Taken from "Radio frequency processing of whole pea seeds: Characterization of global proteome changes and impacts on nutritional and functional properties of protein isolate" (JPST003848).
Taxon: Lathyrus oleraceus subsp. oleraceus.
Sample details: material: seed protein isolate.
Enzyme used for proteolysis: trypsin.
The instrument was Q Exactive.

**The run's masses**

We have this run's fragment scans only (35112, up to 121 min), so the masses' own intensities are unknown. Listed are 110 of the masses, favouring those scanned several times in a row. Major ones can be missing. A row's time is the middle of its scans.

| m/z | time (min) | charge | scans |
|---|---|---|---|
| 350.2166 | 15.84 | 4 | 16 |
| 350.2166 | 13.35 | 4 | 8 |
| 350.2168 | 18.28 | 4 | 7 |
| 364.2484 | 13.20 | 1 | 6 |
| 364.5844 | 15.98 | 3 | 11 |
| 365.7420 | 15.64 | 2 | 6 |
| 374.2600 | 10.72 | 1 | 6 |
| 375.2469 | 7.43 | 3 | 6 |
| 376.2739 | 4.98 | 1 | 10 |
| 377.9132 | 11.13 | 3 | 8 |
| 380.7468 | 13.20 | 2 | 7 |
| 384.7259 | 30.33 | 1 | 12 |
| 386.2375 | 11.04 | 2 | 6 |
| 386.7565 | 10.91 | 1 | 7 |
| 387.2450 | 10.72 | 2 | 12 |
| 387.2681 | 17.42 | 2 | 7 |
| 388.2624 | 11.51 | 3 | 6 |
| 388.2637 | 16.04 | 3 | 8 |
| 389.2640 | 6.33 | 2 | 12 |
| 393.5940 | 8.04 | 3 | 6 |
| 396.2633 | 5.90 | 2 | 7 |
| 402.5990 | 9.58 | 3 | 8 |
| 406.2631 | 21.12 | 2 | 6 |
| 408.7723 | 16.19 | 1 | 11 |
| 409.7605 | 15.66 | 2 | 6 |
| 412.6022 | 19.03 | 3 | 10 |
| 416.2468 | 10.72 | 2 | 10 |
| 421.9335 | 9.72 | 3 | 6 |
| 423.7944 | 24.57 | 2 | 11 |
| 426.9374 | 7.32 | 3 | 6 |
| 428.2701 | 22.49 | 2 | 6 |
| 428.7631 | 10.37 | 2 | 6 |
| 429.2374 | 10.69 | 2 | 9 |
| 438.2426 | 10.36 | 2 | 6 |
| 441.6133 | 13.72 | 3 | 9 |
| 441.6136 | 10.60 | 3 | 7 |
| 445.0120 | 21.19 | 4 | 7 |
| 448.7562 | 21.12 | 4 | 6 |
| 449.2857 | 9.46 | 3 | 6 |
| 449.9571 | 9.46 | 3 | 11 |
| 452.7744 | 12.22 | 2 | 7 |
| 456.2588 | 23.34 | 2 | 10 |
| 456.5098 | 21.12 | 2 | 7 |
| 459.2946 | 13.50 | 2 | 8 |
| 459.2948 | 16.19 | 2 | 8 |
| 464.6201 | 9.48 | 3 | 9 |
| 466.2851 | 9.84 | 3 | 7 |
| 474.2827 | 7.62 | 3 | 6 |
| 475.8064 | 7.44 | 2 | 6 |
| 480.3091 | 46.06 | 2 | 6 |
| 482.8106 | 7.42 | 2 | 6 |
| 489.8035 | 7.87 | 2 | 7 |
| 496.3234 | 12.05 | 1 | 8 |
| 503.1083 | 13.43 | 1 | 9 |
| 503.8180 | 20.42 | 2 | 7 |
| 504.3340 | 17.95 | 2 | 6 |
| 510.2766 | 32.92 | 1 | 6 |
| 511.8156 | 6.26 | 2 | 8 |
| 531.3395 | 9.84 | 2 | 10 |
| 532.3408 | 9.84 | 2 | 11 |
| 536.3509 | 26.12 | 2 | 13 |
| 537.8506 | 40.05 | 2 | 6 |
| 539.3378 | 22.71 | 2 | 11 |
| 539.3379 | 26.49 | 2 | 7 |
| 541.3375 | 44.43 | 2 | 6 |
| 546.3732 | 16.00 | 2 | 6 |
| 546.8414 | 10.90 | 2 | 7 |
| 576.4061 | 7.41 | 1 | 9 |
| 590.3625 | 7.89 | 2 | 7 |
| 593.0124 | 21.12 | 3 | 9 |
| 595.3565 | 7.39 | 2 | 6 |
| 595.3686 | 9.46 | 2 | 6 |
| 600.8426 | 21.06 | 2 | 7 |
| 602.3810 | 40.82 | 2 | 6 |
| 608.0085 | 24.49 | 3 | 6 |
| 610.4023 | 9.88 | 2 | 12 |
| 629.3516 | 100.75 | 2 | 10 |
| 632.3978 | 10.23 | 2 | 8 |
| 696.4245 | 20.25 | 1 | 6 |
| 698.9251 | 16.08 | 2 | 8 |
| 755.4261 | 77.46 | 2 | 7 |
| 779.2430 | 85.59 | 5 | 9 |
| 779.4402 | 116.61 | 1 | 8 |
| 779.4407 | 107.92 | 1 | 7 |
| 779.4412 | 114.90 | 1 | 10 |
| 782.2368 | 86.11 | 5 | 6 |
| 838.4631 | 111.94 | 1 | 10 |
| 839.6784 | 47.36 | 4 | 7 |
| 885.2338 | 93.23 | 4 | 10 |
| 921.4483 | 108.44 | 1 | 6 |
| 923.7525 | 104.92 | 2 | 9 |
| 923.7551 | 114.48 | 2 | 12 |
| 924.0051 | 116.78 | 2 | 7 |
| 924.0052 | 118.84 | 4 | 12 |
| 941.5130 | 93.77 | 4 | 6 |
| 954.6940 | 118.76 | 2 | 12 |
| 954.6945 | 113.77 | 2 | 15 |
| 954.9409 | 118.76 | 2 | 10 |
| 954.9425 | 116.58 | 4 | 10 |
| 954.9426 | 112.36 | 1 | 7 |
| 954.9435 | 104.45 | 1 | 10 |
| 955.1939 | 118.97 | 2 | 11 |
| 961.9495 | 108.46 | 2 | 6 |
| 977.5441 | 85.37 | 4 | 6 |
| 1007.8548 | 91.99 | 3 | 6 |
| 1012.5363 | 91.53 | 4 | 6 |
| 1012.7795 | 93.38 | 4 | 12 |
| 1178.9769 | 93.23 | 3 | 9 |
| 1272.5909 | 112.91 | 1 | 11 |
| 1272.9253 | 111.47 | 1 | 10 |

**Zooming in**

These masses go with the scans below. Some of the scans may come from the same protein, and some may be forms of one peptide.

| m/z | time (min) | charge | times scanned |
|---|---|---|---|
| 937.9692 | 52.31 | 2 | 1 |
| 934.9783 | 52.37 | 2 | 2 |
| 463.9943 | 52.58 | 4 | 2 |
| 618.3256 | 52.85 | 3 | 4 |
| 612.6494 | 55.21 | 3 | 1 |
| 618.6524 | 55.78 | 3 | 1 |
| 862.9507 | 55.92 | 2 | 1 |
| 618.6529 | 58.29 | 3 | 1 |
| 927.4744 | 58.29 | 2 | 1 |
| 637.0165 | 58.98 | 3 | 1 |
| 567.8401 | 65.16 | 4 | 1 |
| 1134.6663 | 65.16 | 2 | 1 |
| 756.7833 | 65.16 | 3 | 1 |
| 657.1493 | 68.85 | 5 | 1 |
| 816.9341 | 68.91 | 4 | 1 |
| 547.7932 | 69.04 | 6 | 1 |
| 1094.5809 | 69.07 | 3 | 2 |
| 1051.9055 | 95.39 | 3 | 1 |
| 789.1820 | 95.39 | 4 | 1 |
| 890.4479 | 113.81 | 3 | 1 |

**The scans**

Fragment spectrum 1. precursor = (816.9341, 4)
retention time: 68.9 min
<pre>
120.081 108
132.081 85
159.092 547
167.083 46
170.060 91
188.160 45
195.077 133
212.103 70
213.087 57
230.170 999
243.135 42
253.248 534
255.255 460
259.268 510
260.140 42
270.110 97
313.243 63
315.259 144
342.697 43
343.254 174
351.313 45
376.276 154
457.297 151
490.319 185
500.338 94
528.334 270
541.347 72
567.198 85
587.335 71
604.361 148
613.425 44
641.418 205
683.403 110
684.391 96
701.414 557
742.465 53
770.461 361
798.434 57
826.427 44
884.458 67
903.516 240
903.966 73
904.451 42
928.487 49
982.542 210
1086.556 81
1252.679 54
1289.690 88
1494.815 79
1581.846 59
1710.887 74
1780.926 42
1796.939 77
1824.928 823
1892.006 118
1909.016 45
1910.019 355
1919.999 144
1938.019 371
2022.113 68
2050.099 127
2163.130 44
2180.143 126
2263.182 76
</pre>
Explained peaks: no ion series assigned
Putative IDs: no peptide assigned

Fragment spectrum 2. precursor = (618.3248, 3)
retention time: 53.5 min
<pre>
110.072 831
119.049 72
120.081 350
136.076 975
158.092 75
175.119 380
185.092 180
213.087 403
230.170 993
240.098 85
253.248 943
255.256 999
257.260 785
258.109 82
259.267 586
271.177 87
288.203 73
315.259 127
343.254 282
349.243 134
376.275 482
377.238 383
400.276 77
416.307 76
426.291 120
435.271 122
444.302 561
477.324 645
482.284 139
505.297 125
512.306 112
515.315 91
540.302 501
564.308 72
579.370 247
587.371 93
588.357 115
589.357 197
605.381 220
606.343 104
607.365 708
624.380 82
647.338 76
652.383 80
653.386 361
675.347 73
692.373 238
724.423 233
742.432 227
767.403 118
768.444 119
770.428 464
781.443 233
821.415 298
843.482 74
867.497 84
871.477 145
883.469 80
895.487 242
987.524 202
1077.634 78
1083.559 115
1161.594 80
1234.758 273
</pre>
Explained peaks: 110.072 immonium H, 120.081 immonium F, 136.076 immonium Y, 158.092 y1-NH3, 175.119 y1, 230.170 tag ion, 271.177 y2-NH3, 288.203 y2, 349.243 a1, 377.238 b1, 435.271 y3, 512.306 a2, 540.302 b2, 564.308 y4, 653.386 b3, 675.347 y5-NH3, 692.373 y5, 724.423 b4, 781.443 b5, 821.415 y6, 867.497 a6, 895.487 b6, 1161.594 b8
Putative IDs:
1) (+229.16)-FYLAGNHEQEFLR: 99%
Probably mixed in: (+229.16)-LTYYTPDYQTK(+229.16) [z=3] - 376.275 y1, 444.302 b2, 477.324 y2, 605.381 y3, 607.365 b3, 768.444 y4, 770.428 b4, 871.477 b5, 883.469 y5, 1083.559 b7

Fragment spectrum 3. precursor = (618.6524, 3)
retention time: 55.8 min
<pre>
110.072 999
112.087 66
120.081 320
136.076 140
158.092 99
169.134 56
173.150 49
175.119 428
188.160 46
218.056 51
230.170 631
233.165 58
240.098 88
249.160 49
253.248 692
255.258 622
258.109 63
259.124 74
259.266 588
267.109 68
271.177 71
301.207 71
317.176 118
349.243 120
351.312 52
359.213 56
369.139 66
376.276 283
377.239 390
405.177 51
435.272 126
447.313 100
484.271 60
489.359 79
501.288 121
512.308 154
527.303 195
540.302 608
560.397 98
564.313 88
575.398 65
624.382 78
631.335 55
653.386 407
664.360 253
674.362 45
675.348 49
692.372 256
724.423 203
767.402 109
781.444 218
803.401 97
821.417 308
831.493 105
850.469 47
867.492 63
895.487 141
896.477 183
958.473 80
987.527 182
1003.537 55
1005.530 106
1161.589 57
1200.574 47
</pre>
Explained peaks: 110.072 immonium H, 112.087 immonium R-NH3, 120.081 immonium F, 136.076 immonium Y, 158.092 y1-NH3, 175.119 y1, 230.170 tag ion, 240.098 internal EQ-H2O, 258.109 internal EQ, 267.109 internal HE, 271.177 y2-NH3, 349.243 a1, 377.239 b1, 405.177 internal QEF, 435.272 y3, 512.308 a2, 540.302 b2, 564.313 y4, 653.386 b3, 674.362 y5-H2O, 675.348 y5-NH3, 692.372 y5, 724.423 b4, 781.444 b5, 803.401 y6-H2O, 821.417 y6, 867.492 a6, 895.487 b6, 958.473 y7, 1161.589 b8, 1200.574 y10
Putative IDs:
1) (+229.16)-FYLAGNHEQEFLR via the M+1 peak: 85%
2) (+229.16)-FYLAGN(+0.98)HEQEFLR: 5%

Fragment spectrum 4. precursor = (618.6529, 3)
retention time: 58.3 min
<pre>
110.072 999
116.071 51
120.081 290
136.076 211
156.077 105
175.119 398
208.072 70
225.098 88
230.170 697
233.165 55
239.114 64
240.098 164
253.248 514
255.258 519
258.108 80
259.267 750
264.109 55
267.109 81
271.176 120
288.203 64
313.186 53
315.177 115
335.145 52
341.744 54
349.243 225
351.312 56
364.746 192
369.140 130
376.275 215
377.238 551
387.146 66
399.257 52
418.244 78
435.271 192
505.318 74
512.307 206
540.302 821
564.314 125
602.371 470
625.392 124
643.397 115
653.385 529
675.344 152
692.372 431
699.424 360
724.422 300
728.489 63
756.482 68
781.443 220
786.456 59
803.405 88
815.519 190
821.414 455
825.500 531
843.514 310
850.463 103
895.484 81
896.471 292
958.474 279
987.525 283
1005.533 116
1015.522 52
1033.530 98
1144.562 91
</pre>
Compared with scan 2, the neutral mass is about 0.98 Da heavier. Shared peaks include scan 2's b4, b5, y1, y2, y3, y4, y5 and y6. Moved by the same mass: that scan's b6 to 896.471.
Explained peaks: 110.072 immonium H, 120.081 immonium F, 136.076 immonium Y, 175.119 y1, 230.170 tag ion, 239.114 internal HE-CO, 240.098 internal EQ-H2O, 258.108 internal EQ, 267.109 internal HE, 271.176 y2-NH3, 288.203 y2, 349.243 a1, 377.238 b1, 418.244 y3-NH3, 435.271 y3, 512.307 a2, 540.302 b2, 564.314 y4, 625.392 a3, 653.385 b3, 675.344 y5-NH3, 692.372 y5, 724.422 b4, 781.443 b5, 803.405 y6-H2O, 821.414 y6, 896.471 b6, 958.474 y7, 1005.533 a7, 1015.522 b7-H2O, 1033.530 b7, 1144.562 b8-H2O
Putative IDs:
1) (+229.16)-FYLAGN(+0.98)HEQEFLR: 98%

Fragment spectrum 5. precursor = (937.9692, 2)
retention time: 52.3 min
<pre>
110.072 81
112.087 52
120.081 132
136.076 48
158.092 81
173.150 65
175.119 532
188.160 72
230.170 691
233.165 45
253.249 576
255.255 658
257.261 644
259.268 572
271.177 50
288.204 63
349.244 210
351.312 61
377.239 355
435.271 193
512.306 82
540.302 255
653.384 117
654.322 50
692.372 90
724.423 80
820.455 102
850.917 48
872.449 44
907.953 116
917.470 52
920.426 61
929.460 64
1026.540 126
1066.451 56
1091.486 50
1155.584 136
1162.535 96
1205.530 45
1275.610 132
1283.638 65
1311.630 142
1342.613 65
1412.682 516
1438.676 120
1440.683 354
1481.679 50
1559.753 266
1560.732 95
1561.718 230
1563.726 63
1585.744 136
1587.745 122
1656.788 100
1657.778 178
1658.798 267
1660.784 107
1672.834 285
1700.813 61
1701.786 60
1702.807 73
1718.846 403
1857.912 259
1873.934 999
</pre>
Compared with scan 2, this peptide measures about 21.97 Da heavier. The peaks in common include that scan's b1, b2, b3, b4, y1, y2, y3 and y5.
Explained peaks: 110.072 immonium H, 112.087 immonium R-NH3, 120.081 immonium F, 136.076 immonium Y, 158.092 y1-NH3, 175.119 y1, 230.170 tag ion, 271.177 y2-NH3, 288.204 y2, 349.244 a1, 377.239 b1, 435.271 y3, 512.306 a2, 540.302 b2, 653.384 b3, 692.372 y5, 724.423 b4, 850.917 b12²⁺, 929.460 precursor-NH3²⁺, 1205.530 y10-NH3, 1283.638 a9, 1311.630 b9, 1412.682 a10, 1440.683 b10, 1481.679 y12-NH3, 1559.753 a11, 1587.745 b11, 1672.834 a12, 1700.813 b12
Putative IDs:
1) (+229.16)-FYLAGNHEQEFLR + a sodium ion in place of a proton (+21.982 Da) (site open): 90%

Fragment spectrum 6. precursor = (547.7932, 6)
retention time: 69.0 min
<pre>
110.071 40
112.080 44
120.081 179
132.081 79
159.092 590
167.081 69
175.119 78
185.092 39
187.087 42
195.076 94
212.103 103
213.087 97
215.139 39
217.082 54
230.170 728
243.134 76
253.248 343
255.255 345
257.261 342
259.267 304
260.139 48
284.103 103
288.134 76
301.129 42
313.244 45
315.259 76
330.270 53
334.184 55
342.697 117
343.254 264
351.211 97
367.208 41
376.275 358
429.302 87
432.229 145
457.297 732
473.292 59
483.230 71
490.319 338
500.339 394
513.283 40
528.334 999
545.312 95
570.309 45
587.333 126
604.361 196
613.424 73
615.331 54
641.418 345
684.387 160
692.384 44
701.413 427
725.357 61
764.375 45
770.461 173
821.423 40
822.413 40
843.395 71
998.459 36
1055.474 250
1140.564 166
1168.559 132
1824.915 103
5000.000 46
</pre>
Explained peaks: 159.092 immonium W, 185.092 internal PD-CO, 212.103 internal NP, 213.087 internal PD, 215.139 internal LE-CO, 217.082 internal ES, 230.170 tag ion, 243.134 internal LE, 260.139 internal TW-CO, 288.134 internal TW, 301.129 internal WN, 315.259 a1, 342.697 y4-NH3²⁺, 343.254 b1, 351.211 y4²⁺, 376.275 y1, 429.302 a2, 457.297 b2, 473.292 y2-NH3, 483.230 internal PDNR, 490.319 y2, 500.339 a3, 528.334 b3, 587.333 y3-NH3, 604.361 y3, 613.424 a4, 641.418 b4, 684.387 y4-NH3, 701.413 y4, 725.357 internal PDNRIE, 770.461 b5, 1824.915 b15
Putative IDs:
1) (+229.16)-LNALEPDNRIESEGGLIETWNPNNK(+229.16): 90%

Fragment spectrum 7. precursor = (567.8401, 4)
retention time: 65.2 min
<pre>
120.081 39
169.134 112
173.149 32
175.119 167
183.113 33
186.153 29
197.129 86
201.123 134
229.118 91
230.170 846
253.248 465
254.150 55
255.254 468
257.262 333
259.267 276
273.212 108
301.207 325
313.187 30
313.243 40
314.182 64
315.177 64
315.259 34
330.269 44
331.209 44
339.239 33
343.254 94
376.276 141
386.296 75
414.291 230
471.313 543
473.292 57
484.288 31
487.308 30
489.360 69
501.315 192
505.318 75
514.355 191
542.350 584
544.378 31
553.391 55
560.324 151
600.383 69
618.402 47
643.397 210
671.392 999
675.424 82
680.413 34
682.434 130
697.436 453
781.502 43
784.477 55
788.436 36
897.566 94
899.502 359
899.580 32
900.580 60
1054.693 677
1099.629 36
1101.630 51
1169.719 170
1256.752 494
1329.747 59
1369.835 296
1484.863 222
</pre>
Explained peaks: 169.134 internal PV-CO, 175.119 y1, 183.113 internal LS-H2O, 197.129 internal PV, 201.123 internal LS, 229.118 internal LD, 230.170 tag ion, 254.150 internal PVG, 273.212 a1, 301.207 b1, 314.182 y3-NH3, 331.209 y3, 386.296 a2, 414.291 b2, 471.313 b3, 473.292 internal DK(+229.16), 484.288 y5-NH3, 501.315 y5, 514.355 a4, 542.350 b4, 560.324 internal SDK(+229.16), 600.383 y6, 643.397 a5, 671.392 b5, 680.413 y7-NH3, 697.436 y7, 784.477 b6, 899.502 b7, 1054.693 y8, 1099.629 b9, 1169.719 y9, 1256.752 y10, 1369.835 y11, 1484.863 y12
Putative IDs:
1) (+229.16)-AIGAELDLSDK(+229.16)PVGLGVR: 99%

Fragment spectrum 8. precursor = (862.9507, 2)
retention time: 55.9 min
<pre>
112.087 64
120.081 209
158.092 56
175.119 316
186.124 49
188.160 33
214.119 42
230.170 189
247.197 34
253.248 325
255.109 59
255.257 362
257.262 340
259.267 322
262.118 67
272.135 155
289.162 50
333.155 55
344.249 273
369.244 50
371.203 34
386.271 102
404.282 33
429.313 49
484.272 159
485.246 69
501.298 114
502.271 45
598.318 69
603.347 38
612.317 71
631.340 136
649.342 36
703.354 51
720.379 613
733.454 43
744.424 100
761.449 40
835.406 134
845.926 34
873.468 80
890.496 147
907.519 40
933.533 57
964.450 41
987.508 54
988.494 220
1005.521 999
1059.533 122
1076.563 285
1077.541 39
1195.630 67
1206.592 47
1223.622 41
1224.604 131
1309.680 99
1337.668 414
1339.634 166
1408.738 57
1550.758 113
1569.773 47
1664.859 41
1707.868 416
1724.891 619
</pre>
Explained peaks: 112.087 immonium R-NH3, 120.081 immonium F, 158.092 y1-NH3, 175.119 y1, 186.124 internal NV-CO, 214.119 internal NV, 230.170 tag ion, 262.118 internal FN, 272.135 y2-NH3, 289.162 y2, 333.155 internal AFN, 371.203 y3-NH3, 386.271 b1, 484.272 b2-NH3, 485.246 y4-NH3, 501.298 b2, 502.271 y4, 612.317 b8²⁺, 631.340 b3-NH3, 649.342 y5, 703.354 y6-NH3, 720.379 y6, 733.454 a4, 744.424 b4-NH3, 761.449 b4, 835.406 y7, 873.468 b5-NH3, 890.496 b5, 964.450 y8, 987.508 b6-H2O, 988.494 b6-NH3, 1005.521 b6, 1059.533 b7-NH3, 1076.563 b7, 1077.541 y9, 1195.630 a8, 1206.592 b8-NH3, 1223.622 b8, 1224.604 y10, 1309.680 a9, 1337.668 b9, 1339.634 y11, 1724.891 precursor
Putative IDs:
1) (+229.16)-RDFLEDAFNVNR: 99%

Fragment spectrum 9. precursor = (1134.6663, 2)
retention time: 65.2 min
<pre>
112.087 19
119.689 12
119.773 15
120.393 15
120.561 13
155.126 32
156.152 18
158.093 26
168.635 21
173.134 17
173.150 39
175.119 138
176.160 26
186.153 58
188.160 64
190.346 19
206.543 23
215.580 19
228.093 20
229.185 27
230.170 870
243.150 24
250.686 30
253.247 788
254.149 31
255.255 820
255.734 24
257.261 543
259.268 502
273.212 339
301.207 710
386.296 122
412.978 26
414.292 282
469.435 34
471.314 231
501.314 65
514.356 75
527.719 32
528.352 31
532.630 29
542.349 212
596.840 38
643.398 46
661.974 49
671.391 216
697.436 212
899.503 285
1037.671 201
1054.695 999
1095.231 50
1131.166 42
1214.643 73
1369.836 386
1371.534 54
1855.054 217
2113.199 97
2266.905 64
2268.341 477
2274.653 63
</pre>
Same neutral mass as scan 7, in a different charge state and at about the same time. The peaks in common include scan 7's b4, b5, b7, y1, y5, y7, y8 and y11.
Explained peaks: 112.087 immonium R-NH3, 158.093 y1-NH3, 175.119 y1, 230.170 tag ion, 254.149 internal PVG, 273.212 a1, 301.207 b1, 386.296 a2, 414.292 b2, 471.314 b3, 501.314 y5, 514.356 a4, 542.349 b4, 643.398 a5, 671.391 b5, 697.436 y7, 899.503 b7, 1037.671 y8-NH3, 1054.695 y8, 1214.643 b10, 1369.836 y11, 1855.054 y16, 2268.341 precursor
Putative IDs:
1) (+229.16)-AIGAELDLSDK(+229.16)PVGLGVR: 99%

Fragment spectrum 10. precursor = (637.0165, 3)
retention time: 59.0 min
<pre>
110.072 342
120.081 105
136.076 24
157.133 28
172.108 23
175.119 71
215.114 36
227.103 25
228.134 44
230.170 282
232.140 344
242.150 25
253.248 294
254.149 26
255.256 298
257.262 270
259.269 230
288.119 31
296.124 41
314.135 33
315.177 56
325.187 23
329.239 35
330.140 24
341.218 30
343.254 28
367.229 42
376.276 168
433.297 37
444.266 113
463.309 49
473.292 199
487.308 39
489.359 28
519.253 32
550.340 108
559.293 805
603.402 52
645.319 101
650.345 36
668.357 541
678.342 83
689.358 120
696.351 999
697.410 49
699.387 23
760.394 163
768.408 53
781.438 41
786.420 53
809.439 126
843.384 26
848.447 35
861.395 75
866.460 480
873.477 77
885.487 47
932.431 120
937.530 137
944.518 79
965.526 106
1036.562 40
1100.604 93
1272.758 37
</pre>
Explained peaks: 110.072 immonium H, 175.119 y1, 215.114 y2-NH3, 228.134 internal GVA, 230.170 tag ion, 232.140 y2, 242.150 internal IAG, 288.119 internal TAD, 329.239 b1, 330.140 y3-NH3, 341.218 internal IGVA, 444.266 b2, 519.253 y5, 559.293 b3, 668.357 a4, 678.342 b4-H2O, 689.358 y7, 696.351 b4, 760.394 y8, 781.438 a5, 809.439 b5, 848.447 b6-H2O, 866.460 b6, 873.477 y9, 937.530 a7, 944.518 y10, 965.526 b7, 1036.562 b8, 1100.604 y12
Putative IDs:
1) (+229.16)-VDDHIGVAIAGLTADGR: 99%

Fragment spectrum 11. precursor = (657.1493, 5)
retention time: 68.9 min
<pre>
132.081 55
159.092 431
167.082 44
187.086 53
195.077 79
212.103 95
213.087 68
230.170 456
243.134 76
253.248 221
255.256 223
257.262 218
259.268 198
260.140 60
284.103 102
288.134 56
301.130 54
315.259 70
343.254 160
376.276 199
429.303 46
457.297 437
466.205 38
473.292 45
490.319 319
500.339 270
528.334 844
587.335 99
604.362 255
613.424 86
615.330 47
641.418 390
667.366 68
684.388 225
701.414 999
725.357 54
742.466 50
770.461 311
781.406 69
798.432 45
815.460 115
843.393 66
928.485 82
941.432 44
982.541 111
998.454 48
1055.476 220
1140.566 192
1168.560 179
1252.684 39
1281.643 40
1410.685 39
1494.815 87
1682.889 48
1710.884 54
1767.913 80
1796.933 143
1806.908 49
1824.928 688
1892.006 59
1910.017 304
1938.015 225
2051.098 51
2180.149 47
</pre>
The same neutral mass as scan 6, at another charge and at about the same time. The peaks in common include that scan's b3, b4, b5, b15, y1, y2, y3 and y4.
Explained peaks: 159.092 immonium W, 212.103 internal NP, 213.087 internal PD, 230.170 tag ion, 243.134 internal LE, 260.140 internal TW-CO, 288.134 internal TW, 301.130 internal WN, 315.259 a1, 343.254 b1, 376.276 y1, 429.303 a2, 457.297 b2, 473.292 y2-NH3, 490.319 y2, 500.339 a3, 528.334 b3, 587.335 y3-NH3, 604.362 y3, 613.424 a4, 641.418 b4, 684.388 y4-NH3, 701.414 y4, 725.357 internal PDNRIE, 742.466 a5, 770.461 b5, 798.432 y5-NH3, 815.460 y5, 982.541 b7, 1252.684 b9, 1494.815 b11, 1682.889 a13, 1710.884 b13, 1767.913 b14, 1796.933 a15, 1806.908 b15-H2O, 1824.928 b15, 1910.017 a16, 1938.015 b16, 2051.098 b17, 2180.149 b18
Putative IDs:
1) (+229.16)-LNALEPDNRIESEGGLIETWNPNNK(+229.16): 99%

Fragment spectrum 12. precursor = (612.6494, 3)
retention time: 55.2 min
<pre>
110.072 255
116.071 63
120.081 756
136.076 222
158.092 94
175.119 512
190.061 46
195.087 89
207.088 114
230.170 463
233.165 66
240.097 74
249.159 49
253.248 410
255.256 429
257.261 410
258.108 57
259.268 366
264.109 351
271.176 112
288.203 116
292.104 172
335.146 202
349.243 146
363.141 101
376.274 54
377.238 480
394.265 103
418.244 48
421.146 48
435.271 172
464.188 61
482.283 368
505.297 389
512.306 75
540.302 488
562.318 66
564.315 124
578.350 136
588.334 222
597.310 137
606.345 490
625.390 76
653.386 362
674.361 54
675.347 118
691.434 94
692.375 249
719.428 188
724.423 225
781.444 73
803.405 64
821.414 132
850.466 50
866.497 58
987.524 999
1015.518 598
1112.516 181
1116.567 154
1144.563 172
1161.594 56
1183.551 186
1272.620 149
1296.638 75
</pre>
Against scan 2, this peptide measures about 17.03 Da lighter. The peaks in common include scan 2's b4, b5, y1, y2, y3, y4, y5 and y6. Moved by the same mass: that scan's b8 to 1144.563.
Explained peaks: 110.072 immonium H, 120.081 immonium F, 136.076 immonium Y, 158.092 y1-NH3, 175.119 y1, 230.170 tag ion, 240.097 internal EQ-H2O, 258.108 internal EQ, 271.176 y2-NH3, 288.203 y2, 292.104 internal GN(-17.03)H, 349.243 a1, 363.141 internal AGN(-17.03)H, 377.238 b1, 418.244 y3-NH3, 421.146 internal GN(-17.03)HE, 435.271 y3, 512.306 a2, 540.302 b2, 564.315 y4, 625.390 a3, 653.386 b3, 674.361 y5-H2O, 675.347 y5-NH3, 692.375 y5, 724.423 b4, 781.444 b5, 803.405 y6-H2O, 821.414 y6, 987.524 a7, 1015.518 b7, 1112.516 y9, 1116.567 a8, 1144.563 b8, 1183.551 y10, 1272.620 b9, 1296.638 y11
Putative IDs:
1) (+229.16)-FYLAGN(-17.03)HEQEFLR: 75%

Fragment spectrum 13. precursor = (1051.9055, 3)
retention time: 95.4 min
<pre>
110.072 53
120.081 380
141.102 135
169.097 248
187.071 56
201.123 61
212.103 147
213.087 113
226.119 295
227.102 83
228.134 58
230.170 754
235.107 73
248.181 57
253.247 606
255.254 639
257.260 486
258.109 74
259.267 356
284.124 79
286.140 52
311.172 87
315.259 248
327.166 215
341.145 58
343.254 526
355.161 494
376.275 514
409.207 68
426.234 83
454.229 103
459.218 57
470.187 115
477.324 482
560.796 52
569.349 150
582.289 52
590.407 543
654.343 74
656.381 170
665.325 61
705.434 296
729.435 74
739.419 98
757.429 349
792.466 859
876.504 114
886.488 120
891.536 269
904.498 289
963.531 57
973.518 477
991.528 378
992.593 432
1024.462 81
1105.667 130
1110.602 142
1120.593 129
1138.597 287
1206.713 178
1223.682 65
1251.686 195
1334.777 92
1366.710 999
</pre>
Explained peaks: 120.081 immonium F, 141.102 internal PA-CO, 169.097 internal PA, 187.071 internal GE, 201.123 internal TV, 213.087 internal DP, 226.119 internal PAG, 227.102 internal PE, 228.134 internal VQ, 230.170 tag ion, 235.107 internal FS, 258.109 internal AGE, 284.124 internal DPA, 286.140 internal GEV, 315.259 a1, 341.145 internal DPAG, 343.254 b1, 355.161 internal PAGE, 376.275 y1, 454.229 internal PAGEV, 477.324 y2, 569.349 b3, 582.289 internal PAGEVQ, 590.407 y3, 656.381 b4, 705.434 y4, 729.435 a5, 739.419 b5-H2O, 757.429 b5, 792.466 y5, 876.504 a6, 886.488 b6-H2O, 891.536 y6, 904.498 b6, 963.531 a7, 973.518 b7-H2O, 991.528 b7, 1105.667 y8, 1110.602 a8, 1120.593 b8-H2O, 1138.597 b8, 1206.713 y9, 1223.682 a9, 1251.686 b9, 1334.777 y10, 1366.710 b10
Putative IDs:
1) (+229.16)-LPESTFSFLDPAGEVQTITVSDLTK(+229.16): 99%

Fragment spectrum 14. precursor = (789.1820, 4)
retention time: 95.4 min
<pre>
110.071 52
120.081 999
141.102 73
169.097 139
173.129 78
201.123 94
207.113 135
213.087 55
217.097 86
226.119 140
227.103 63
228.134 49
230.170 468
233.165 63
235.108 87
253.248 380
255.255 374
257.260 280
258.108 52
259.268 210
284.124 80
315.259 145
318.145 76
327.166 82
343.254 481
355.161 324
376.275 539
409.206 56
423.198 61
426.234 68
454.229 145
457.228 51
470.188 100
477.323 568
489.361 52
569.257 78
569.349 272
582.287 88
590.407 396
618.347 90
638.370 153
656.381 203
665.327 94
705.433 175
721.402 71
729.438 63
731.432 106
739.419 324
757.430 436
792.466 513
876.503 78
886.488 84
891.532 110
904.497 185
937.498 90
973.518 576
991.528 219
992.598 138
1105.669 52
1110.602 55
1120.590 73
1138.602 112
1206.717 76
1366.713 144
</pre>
The same neutral mass as scan 13, in a different charge state and at about the same time. Recurring here: scan 13's y1, y2, y3, y4, y5, y6, y8 and y9.
Explained peaks: 120.081 immonium F, 141.102 internal PA-CO, 169.097 internal PA, 173.129 internal TV-CO, 201.123 internal TV, 207.113 internal FS-CO, 213.087 internal DP, 217.097 internal FS-H2O, 226.119 internal PAG, 227.103 internal PE, 228.134 internal VQ, 230.170 tag ion, 235.108 internal FS, 258.108 internal AGE, 284.124 internal DPA, 315.259 a1, 343.254 b1, 355.161 internal PAGE, 376.275 y1, 454.229 internal PAGEV, 477.323 y2, 569.349 b3, 582.287 internal PAGEVQ, 590.407 y3, 638.370 b4-H2O, 656.381 b4, 705.433 y4, 729.438 a5, 739.419 b5-H2O, 757.430 b5, 792.466 y5, 876.503 a6, 886.488 b6-H2O, 891.532 y6, 904.497 b6, 973.518 b7-H2O, 991.528 b7, 1105.669 y8, 1110.602 a8, 1120.590 b8-H2O, 1138.602 b8, 1206.717 y9, 1366.713 b10
Putative IDs:
1) (+229.16)-LPESTFSFLDPAGEVQTITVSDLTK(+229.16): 99%

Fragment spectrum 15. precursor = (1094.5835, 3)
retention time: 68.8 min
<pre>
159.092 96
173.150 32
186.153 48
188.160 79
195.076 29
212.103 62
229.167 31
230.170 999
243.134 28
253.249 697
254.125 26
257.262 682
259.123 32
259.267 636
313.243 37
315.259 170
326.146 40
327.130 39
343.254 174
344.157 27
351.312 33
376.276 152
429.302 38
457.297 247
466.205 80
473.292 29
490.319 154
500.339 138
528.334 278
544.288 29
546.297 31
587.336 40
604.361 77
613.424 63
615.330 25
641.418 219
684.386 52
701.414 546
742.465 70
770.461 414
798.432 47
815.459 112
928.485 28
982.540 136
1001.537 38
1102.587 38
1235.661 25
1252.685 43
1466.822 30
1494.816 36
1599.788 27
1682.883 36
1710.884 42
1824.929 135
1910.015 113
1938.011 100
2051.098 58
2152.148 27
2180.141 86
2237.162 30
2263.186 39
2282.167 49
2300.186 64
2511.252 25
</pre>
Same neutral mass as scan 6, in a different charge state and at about the same time. Recurring here: that scan's b3, b4, b5, b15, y1, y2, y3 and y4.
Explained peaks: 159.092 immonium W, 212.103 internal NP, 230.170 tag ion, 243.134 internal LE, 315.259 a1, 326.146 internal NPN, 327.130 internal PDN, 343.254 b1, 376.276 y1, 429.302 a2, 457.297 b2, 473.292 y2-NH3, 490.319 y2, 500.339 a3, 528.334 b3, 587.336 y3-NH3, 604.361 y3, 613.424 a4, 641.418 b4, 684.386 y4-NH3, 701.414 y4, 742.465 a5, 770.461 b5, 798.432 y5-NH3, 815.459 y5, 982.540 b7, 1001.537 y6, 1102.587 y7, 1235.661 b9-NH3, 1252.685 b9, 1466.822 a11, 1494.816 b11, 1682.883 y13-H2O, 1710.884 b13, 1824.929 b15, 1910.015 a16, 1938.011 b16, 2051.098 b17, 2152.148 a18, 2180.141 b18, 2263.186 b19-H2O, 2282.167 y18-H2O, 2300.186 y18
Putative IDs:
1) (+229.16)-LNALEPDNRIESEGGLIETWNPNNK(+229.16): 99%

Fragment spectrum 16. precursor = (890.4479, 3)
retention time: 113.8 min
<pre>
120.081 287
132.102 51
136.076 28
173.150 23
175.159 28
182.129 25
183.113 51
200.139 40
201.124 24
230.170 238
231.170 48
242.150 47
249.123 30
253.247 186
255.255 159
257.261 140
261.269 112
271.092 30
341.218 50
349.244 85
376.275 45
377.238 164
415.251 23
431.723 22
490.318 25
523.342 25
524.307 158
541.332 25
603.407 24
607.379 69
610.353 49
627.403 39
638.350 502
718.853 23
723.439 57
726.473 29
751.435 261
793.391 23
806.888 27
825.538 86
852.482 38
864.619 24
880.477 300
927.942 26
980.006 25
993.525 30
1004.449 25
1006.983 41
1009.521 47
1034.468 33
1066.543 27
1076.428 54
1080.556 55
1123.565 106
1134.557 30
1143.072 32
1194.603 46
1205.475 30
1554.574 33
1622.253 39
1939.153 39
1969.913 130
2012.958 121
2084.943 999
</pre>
Explained peaks: 120.081 immonium F, 132.102 y1, 230.170 tag ion, 231.170 y2, 242.150 internal LQ, 249.123 internal FT, 341.218 y3-H2O, 349.244 a1, 377.238 b1, 524.307 b2, 610.353 a3, 638.350 b3, 723.439 a4, 751.435 b4, 852.482 a5, 880.477 b5, 993.525 y9, 1009.521 b6, 1066.543 b7, 1080.556 y10, 1123.565 b8, 1194.603 b9, 1969.913 b16, 2084.943 b17
Putative IDs:
1) (+229.16)-FFNLEEGGAFTFSGVDDILQVL plus a sodium ion in place of a proton (+21.982 Da), site not determined: 90%

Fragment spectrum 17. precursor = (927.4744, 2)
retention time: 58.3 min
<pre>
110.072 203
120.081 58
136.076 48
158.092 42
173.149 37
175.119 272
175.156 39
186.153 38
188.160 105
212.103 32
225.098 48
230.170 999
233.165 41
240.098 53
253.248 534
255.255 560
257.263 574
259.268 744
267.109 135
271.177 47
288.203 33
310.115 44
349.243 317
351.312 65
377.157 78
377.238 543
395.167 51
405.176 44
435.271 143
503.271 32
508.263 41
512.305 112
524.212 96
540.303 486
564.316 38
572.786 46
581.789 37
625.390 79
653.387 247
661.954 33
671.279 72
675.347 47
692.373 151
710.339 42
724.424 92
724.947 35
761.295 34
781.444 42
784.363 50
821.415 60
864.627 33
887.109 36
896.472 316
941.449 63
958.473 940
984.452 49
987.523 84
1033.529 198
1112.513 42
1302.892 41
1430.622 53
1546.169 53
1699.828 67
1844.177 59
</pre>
Same neutral mass as scan 4, at another charge and at about the same time. Recurring here: that scan's b7, y1, y2, y3, y4, y5, y6 and y7.
Explained peaks: 110.072 immonium H, 120.081 immonium F, 136.076 immonium Y, 158.092 y1-NH3, 175.119 y1, 230.170 tag ion, 267.109 internal HE, 271.177 y2-NH3, 288.203 y2, 310.115 internal GN(+0.98)H, 349.243 a1, 377.157 internal HEQ-H2O, 377.238 b1, 395.167 internal HEQ, 405.176 internal QEF, 435.271 y3, 508.263 b7-H2O²⁺, 512.305 a2, 524.212 internal HEQE, 540.303 b2, 564.316 y4, 572.786 b8-H2O²⁺, 581.789 b8²⁺, 625.390 a3, 653.387 b3, 675.347 y5-NH3, 692.373 y5, 710.339 b10²⁺, 724.424 b4, 781.444 b5, 821.415 y6, 896.472 b6, 941.449 y7-NH3, 958.473 y7, 1033.529 b7, 1112.513 y9-H2O
Putative IDs:
1) (+229.16)-FYLAGN(+0.98)HEQEFLR: 99%

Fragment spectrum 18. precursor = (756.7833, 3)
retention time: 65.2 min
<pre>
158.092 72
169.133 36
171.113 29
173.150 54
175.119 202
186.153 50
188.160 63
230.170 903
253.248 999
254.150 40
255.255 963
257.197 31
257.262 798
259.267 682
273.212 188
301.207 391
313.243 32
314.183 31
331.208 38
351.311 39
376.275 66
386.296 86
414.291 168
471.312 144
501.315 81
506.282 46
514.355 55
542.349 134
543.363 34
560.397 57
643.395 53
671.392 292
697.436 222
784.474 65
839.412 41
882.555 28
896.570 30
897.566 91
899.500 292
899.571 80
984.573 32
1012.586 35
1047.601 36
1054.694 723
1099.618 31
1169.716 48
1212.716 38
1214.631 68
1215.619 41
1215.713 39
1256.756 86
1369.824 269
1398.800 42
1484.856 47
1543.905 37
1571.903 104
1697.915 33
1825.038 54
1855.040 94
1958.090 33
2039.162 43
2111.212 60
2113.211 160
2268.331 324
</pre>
The same neutral mass as scan 7, in a different charge state and at about the same time. Shared peaks include that scan's y3, y5, y7, y8, y9, y10, y11 and y12.
Explained peaks: 158.092 y1-NH3, 175.119 y1, 230.170 tag ion, 254.150 internal PVG, 273.212 a1, 301.207 b1, 314.183 y3-NH3, 331.208 y3, 386.296 a2, 414.291 b2, 471.312 b3, 501.315 y5, 514.355 a4, 542.349 b4, 643.395 a5, 671.392 b5, 697.436 y7, 784.474 b6, 899.500 b7, 984.573 y17²⁺, 1012.586 b8, 1047.601 b17²⁺, 1054.694 y8, 1099.618 b9, 1169.716 y9, 1214.631 b10, 1256.756 y10, 1369.824 y11, 1484.856 y12, 1543.905 a11, 1571.903 b11, 1825.038 b14, 1855.040 y16, 2268.331 precursor
Putative IDs:
1) (+229.16)-AIGAELDLSDK(+229.16)PVGLGVR: 99%

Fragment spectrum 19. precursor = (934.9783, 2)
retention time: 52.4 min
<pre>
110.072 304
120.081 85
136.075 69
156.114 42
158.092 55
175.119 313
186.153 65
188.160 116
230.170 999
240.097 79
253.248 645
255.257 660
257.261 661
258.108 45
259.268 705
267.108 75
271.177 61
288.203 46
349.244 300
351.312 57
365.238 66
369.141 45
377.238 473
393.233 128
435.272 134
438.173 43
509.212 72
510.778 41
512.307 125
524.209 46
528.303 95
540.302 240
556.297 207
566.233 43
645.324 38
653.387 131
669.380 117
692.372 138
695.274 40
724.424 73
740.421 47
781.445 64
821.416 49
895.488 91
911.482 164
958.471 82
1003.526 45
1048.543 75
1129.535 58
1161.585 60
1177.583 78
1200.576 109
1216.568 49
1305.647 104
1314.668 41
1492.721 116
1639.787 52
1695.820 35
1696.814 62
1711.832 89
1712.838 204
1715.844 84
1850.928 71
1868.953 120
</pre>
Explained peaks: 110.072 immonium H, 120.081 immonium F, 136.075 immonium Y, 158.092 y1-NH3, 175.119 y1, 230.170 tag ion, 271.177 y2-NH3, 288.203 y2, 349.244 a1, 377.238 b1, 435.272 y3, 512.307 a2, 540.302 b2, 653.387 b3, 692.372 y5, 724.424 b4, 781.445 b5, 821.416 y6, 895.488 b6, 1048.543 b7, 1177.583 b8, 1216.568 y10, 1305.647 b9, 1492.721 y12, 1868.953 precursor
Putative IDs:
1) (+229.16)-FYLAGNH(+15.99)EQEFLR: 35%

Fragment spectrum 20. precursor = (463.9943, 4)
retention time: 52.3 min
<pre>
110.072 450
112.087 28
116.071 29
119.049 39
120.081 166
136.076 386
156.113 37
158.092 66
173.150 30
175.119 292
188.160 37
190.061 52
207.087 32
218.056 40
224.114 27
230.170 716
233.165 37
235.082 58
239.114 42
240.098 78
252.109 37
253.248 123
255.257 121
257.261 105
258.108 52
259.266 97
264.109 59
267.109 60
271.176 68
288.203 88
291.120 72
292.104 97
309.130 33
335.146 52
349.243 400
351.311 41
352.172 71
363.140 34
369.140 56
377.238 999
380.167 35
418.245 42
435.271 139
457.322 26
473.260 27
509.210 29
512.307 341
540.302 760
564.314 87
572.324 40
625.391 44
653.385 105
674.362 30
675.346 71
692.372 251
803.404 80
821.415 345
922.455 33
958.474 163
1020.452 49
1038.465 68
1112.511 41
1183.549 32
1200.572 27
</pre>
Same neutral mass as scan 2, in a different charge state. Recurring here: that scan's b2, b3, y1, y2, y3, y4, y5 and y6.
Explained peaks: 110.072 immonium H, 112.087 immonium R-NH3, 120.081 immonium F, 136.076 immonium Y, 158.092 y1-NH3, 175.119 y1, 224.114 internal NH-CO, 230.170 tag ion, 239.114 internal HE-CO, 240.098 internal EQ-H2O, 252.109 internal NH, 258.108 internal EQ, 267.109 internal HE, 271.176 y2-NH3, 288.203 y2, 309.130 internal GNH, 349.243 a1, 377.238 b1, 380.167 internal AGNH, 418.245 y3-NH3, 435.271 y3, 509.210 internal NHEQ, 512.307 a2, 540.302 b2, 564.314 y4, 625.391 a3, 653.385 b3, 674.362 y5-H2O, 675.346 y5-NH3, 692.372 y5, 803.404 y6-H2O, 821.415 y6, 958.474 y7, 1112.511 y9-NH3, 1183.549 y10-NH3, 1200.572 y10
Putative IDs:
1) (+229.16)-FYLAGNHEQEFLR: 99%

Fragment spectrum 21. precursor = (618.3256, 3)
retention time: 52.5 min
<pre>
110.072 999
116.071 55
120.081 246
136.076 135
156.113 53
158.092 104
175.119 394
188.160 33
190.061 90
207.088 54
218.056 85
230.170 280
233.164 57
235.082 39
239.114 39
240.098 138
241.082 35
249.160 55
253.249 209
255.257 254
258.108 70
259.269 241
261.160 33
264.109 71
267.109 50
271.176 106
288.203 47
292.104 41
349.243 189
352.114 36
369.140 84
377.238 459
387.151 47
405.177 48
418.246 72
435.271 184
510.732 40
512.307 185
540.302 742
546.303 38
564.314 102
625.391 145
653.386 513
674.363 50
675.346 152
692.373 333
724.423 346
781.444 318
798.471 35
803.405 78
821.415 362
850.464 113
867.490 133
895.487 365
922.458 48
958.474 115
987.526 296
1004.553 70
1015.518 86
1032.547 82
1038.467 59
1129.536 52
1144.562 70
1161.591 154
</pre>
Same precursor as scan 2. Recurring here: that scan's b6, b8, y1, y2, y3, y4, y5 and y6.
Explained peaks: 110.072 immonium H, 120.081 immonium F, 136.076 immonium Y, 158.092 y1-NH3, 175.119 y1, 230.170 tag ion, 233.164 internal FL-CO, 239.114 internal HE-CO, 240.098 internal EQ-H2O, 258.108 internal EQ, 261.160 internal FL, 267.109 internal HE, 271.176 y2-NH3, 288.203 y2, 349.243 a1, 369.140 internal EQE-H2O, 377.238 b1, 387.151 internal EQE, 405.177 internal QEF, 418.246 y3-NH3, 435.271 y3, 512.307 a2, 540.302 b2, 546.303 y4-H2O, 564.314 y4, 625.391 a3, 653.386 b3, 674.363 y5-H2O, 675.346 y5-NH3, 692.373 y5, 724.423 b4, 781.444 b5, 803.405 y6-H2O, 821.415 y6, 867.490 a6, 895.487 b6, 958.474 y7, 1004.553 a7, 1015.518 b7-NH3, 1032.547 b7, 1129.536 y9, 1144.562 b8-NH3, 1161.591 b8
Putative IDs:
1) (+229.16)-FYLAGNHEQEFLR: 99%

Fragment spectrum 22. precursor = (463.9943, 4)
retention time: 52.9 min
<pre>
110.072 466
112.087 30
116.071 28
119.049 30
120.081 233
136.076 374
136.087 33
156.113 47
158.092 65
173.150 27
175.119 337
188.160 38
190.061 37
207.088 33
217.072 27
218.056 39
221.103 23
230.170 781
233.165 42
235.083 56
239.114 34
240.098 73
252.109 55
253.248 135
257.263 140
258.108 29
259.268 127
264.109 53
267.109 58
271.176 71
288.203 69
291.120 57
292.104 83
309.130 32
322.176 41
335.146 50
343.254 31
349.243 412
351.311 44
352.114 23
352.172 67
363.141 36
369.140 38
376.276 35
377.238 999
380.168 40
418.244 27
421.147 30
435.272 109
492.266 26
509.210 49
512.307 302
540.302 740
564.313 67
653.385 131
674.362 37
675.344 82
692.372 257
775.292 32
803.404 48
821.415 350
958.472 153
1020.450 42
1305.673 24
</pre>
Same precursor as scan 20. Shared peaks include that scan's b3, y1, y2, y3, y4, y5, y6 and y7.
Explained peaks: 110.072 immonium H, 112.087 immonium R-NH3, 120.081 immonium F, 136.076 immonium Y, 158.092 y1-NH3, 175.119 y1, 230.170 tag ion, 239.114 internal HE-CO, 240.098 internal EQ-H2O, 252.109 internal NH, 258.108 internal EQ, 267.109 internal HE, 271.176 y2-NH3, 288.203 y2, 309.130 internal GNH, 349.243 a1, 377.238 b1, 380.168 internal AGNH, 418.244 y3-NH3, 435.272 y3, 509.210 internal NHEQ, 512.307 a2, 540.302 b2, 564.313 y4, 653.385 b3, 674.362 y5-H2O, 675.344 y5-NH3, 692.372 y5, 803.404 y6-H2O, 821.415 y6, 958.472 y7
Putative IDs:
1) (+229.16)-FYLAGNHEQEFLR: 99%

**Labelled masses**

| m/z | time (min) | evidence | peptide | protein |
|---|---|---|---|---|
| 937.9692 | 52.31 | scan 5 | (+229.16)-FYLAGNHEQEFLR + a sodium ion in place of a proton (+21.982 Da) (site open) | LEGA2 |
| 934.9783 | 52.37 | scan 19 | (+229.16)-FYLAGNH(+15.99)EQEFLR (only a guess) | LEGA2, if the peptide is right |
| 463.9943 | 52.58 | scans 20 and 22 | (+229.16)-FYLAGNHEQEFLR | LEGA2 |
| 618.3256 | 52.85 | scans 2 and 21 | (+229.16)-FYLAGNHEQEFLR | LEGA2 |
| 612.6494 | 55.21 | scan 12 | (+229.16)-FYLAGN(-17.03)HEQEFLR (uncertain) | LEGA2, if the peptide is right |
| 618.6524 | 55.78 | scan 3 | (+229.16)-FYLAGNHEQEFLR via the M+1 peak | LEGA2 |
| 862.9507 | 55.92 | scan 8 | (+229.16)-RDFLEDAFNVNR | LEGA2 |
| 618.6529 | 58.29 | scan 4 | (+229.16)-FYLAGN(+0.98)HEQEFLR | LEGA2 |
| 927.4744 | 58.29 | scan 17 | (+229.16)-FYLAGN(+0.98)HEQEFLR | LEGA2 |
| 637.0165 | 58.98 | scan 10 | (+229.16)-VDDHIGVAIAGLTADGR | Proteasome subunit alpha type-6 (A0A9D4W288) |
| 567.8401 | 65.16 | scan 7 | (+229.16)-AIGAELDLSDK(+229.16)PVGLGVR | Glutaredoxin-dependent peroxiredoxin (A0A9D5AXF8) |
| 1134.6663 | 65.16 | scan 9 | (+229.16)-AIGAELDLSDK(+229.16)PVGLGVR | Glutaredoxin-dependent peroxiredoxin (A0A9D5AXF8) |
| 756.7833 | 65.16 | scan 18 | (+229.16)-AIGAELDLSDK(+229.16)PVGLGVR | Glutaredoxin-dependent peroxiredoxin (A0A9D5AXF8) |
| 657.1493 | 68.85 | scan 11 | (+229.16)-LNALEPDNRIESEGGLIETWNPNNK(+229.16) | LEGA2 |
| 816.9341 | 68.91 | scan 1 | not assigned | - |
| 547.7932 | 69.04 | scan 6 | (+229.16)-LNALEPDNRIESEGGLIETWNPNNK(+229.16) | LEGA2 |
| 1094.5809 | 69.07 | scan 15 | (+229.16)-LNALEPDNRIESEGGLIETWNPNNK(+229.16) | LEGA2 |
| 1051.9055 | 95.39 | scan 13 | (+229.16)-LPESTFSFLDPAGEVQTITVSDLTK(+229.16) | Glutaredoxin-dependent peroxiredoxin (A0A9D5AXF8) |
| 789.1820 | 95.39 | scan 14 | (+229.16)-LPESTFSFLDPAGEVQTITVSDLTK(+229.16) | Glutaredoxin-dependent peroxiredoxin (A0A9D5AXF8) |
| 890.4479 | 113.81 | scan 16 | (+229.16)-FFNLEEGGAFTFSGVDDILQVL plus a sodium ion in place of a proton (+21.982 Da), site not determined | Glutaredoxin-dependent peroxiredoxin (A0A9D5AXF8) |

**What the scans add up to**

- Scans 2, 3, 4, 5, 6, 8, 11, 15, 17, 20, 21 and 22: 3 peptides of Legumin A2 (LEGA2, P15838). These scans cover residues 37-61, 182-194 and 218-229 of its 520 residues. Scans 12 and 19 may belong here too.
- Scans 7, 9, 13, 14, 16 and 18: 3 peptides of Glutaredoxin-dependent peroxiredoxin (KIW84_031438, A0A9D5AXF8). These scans cover residues 63-87, 164-181 and 196-217 of its 217 residues.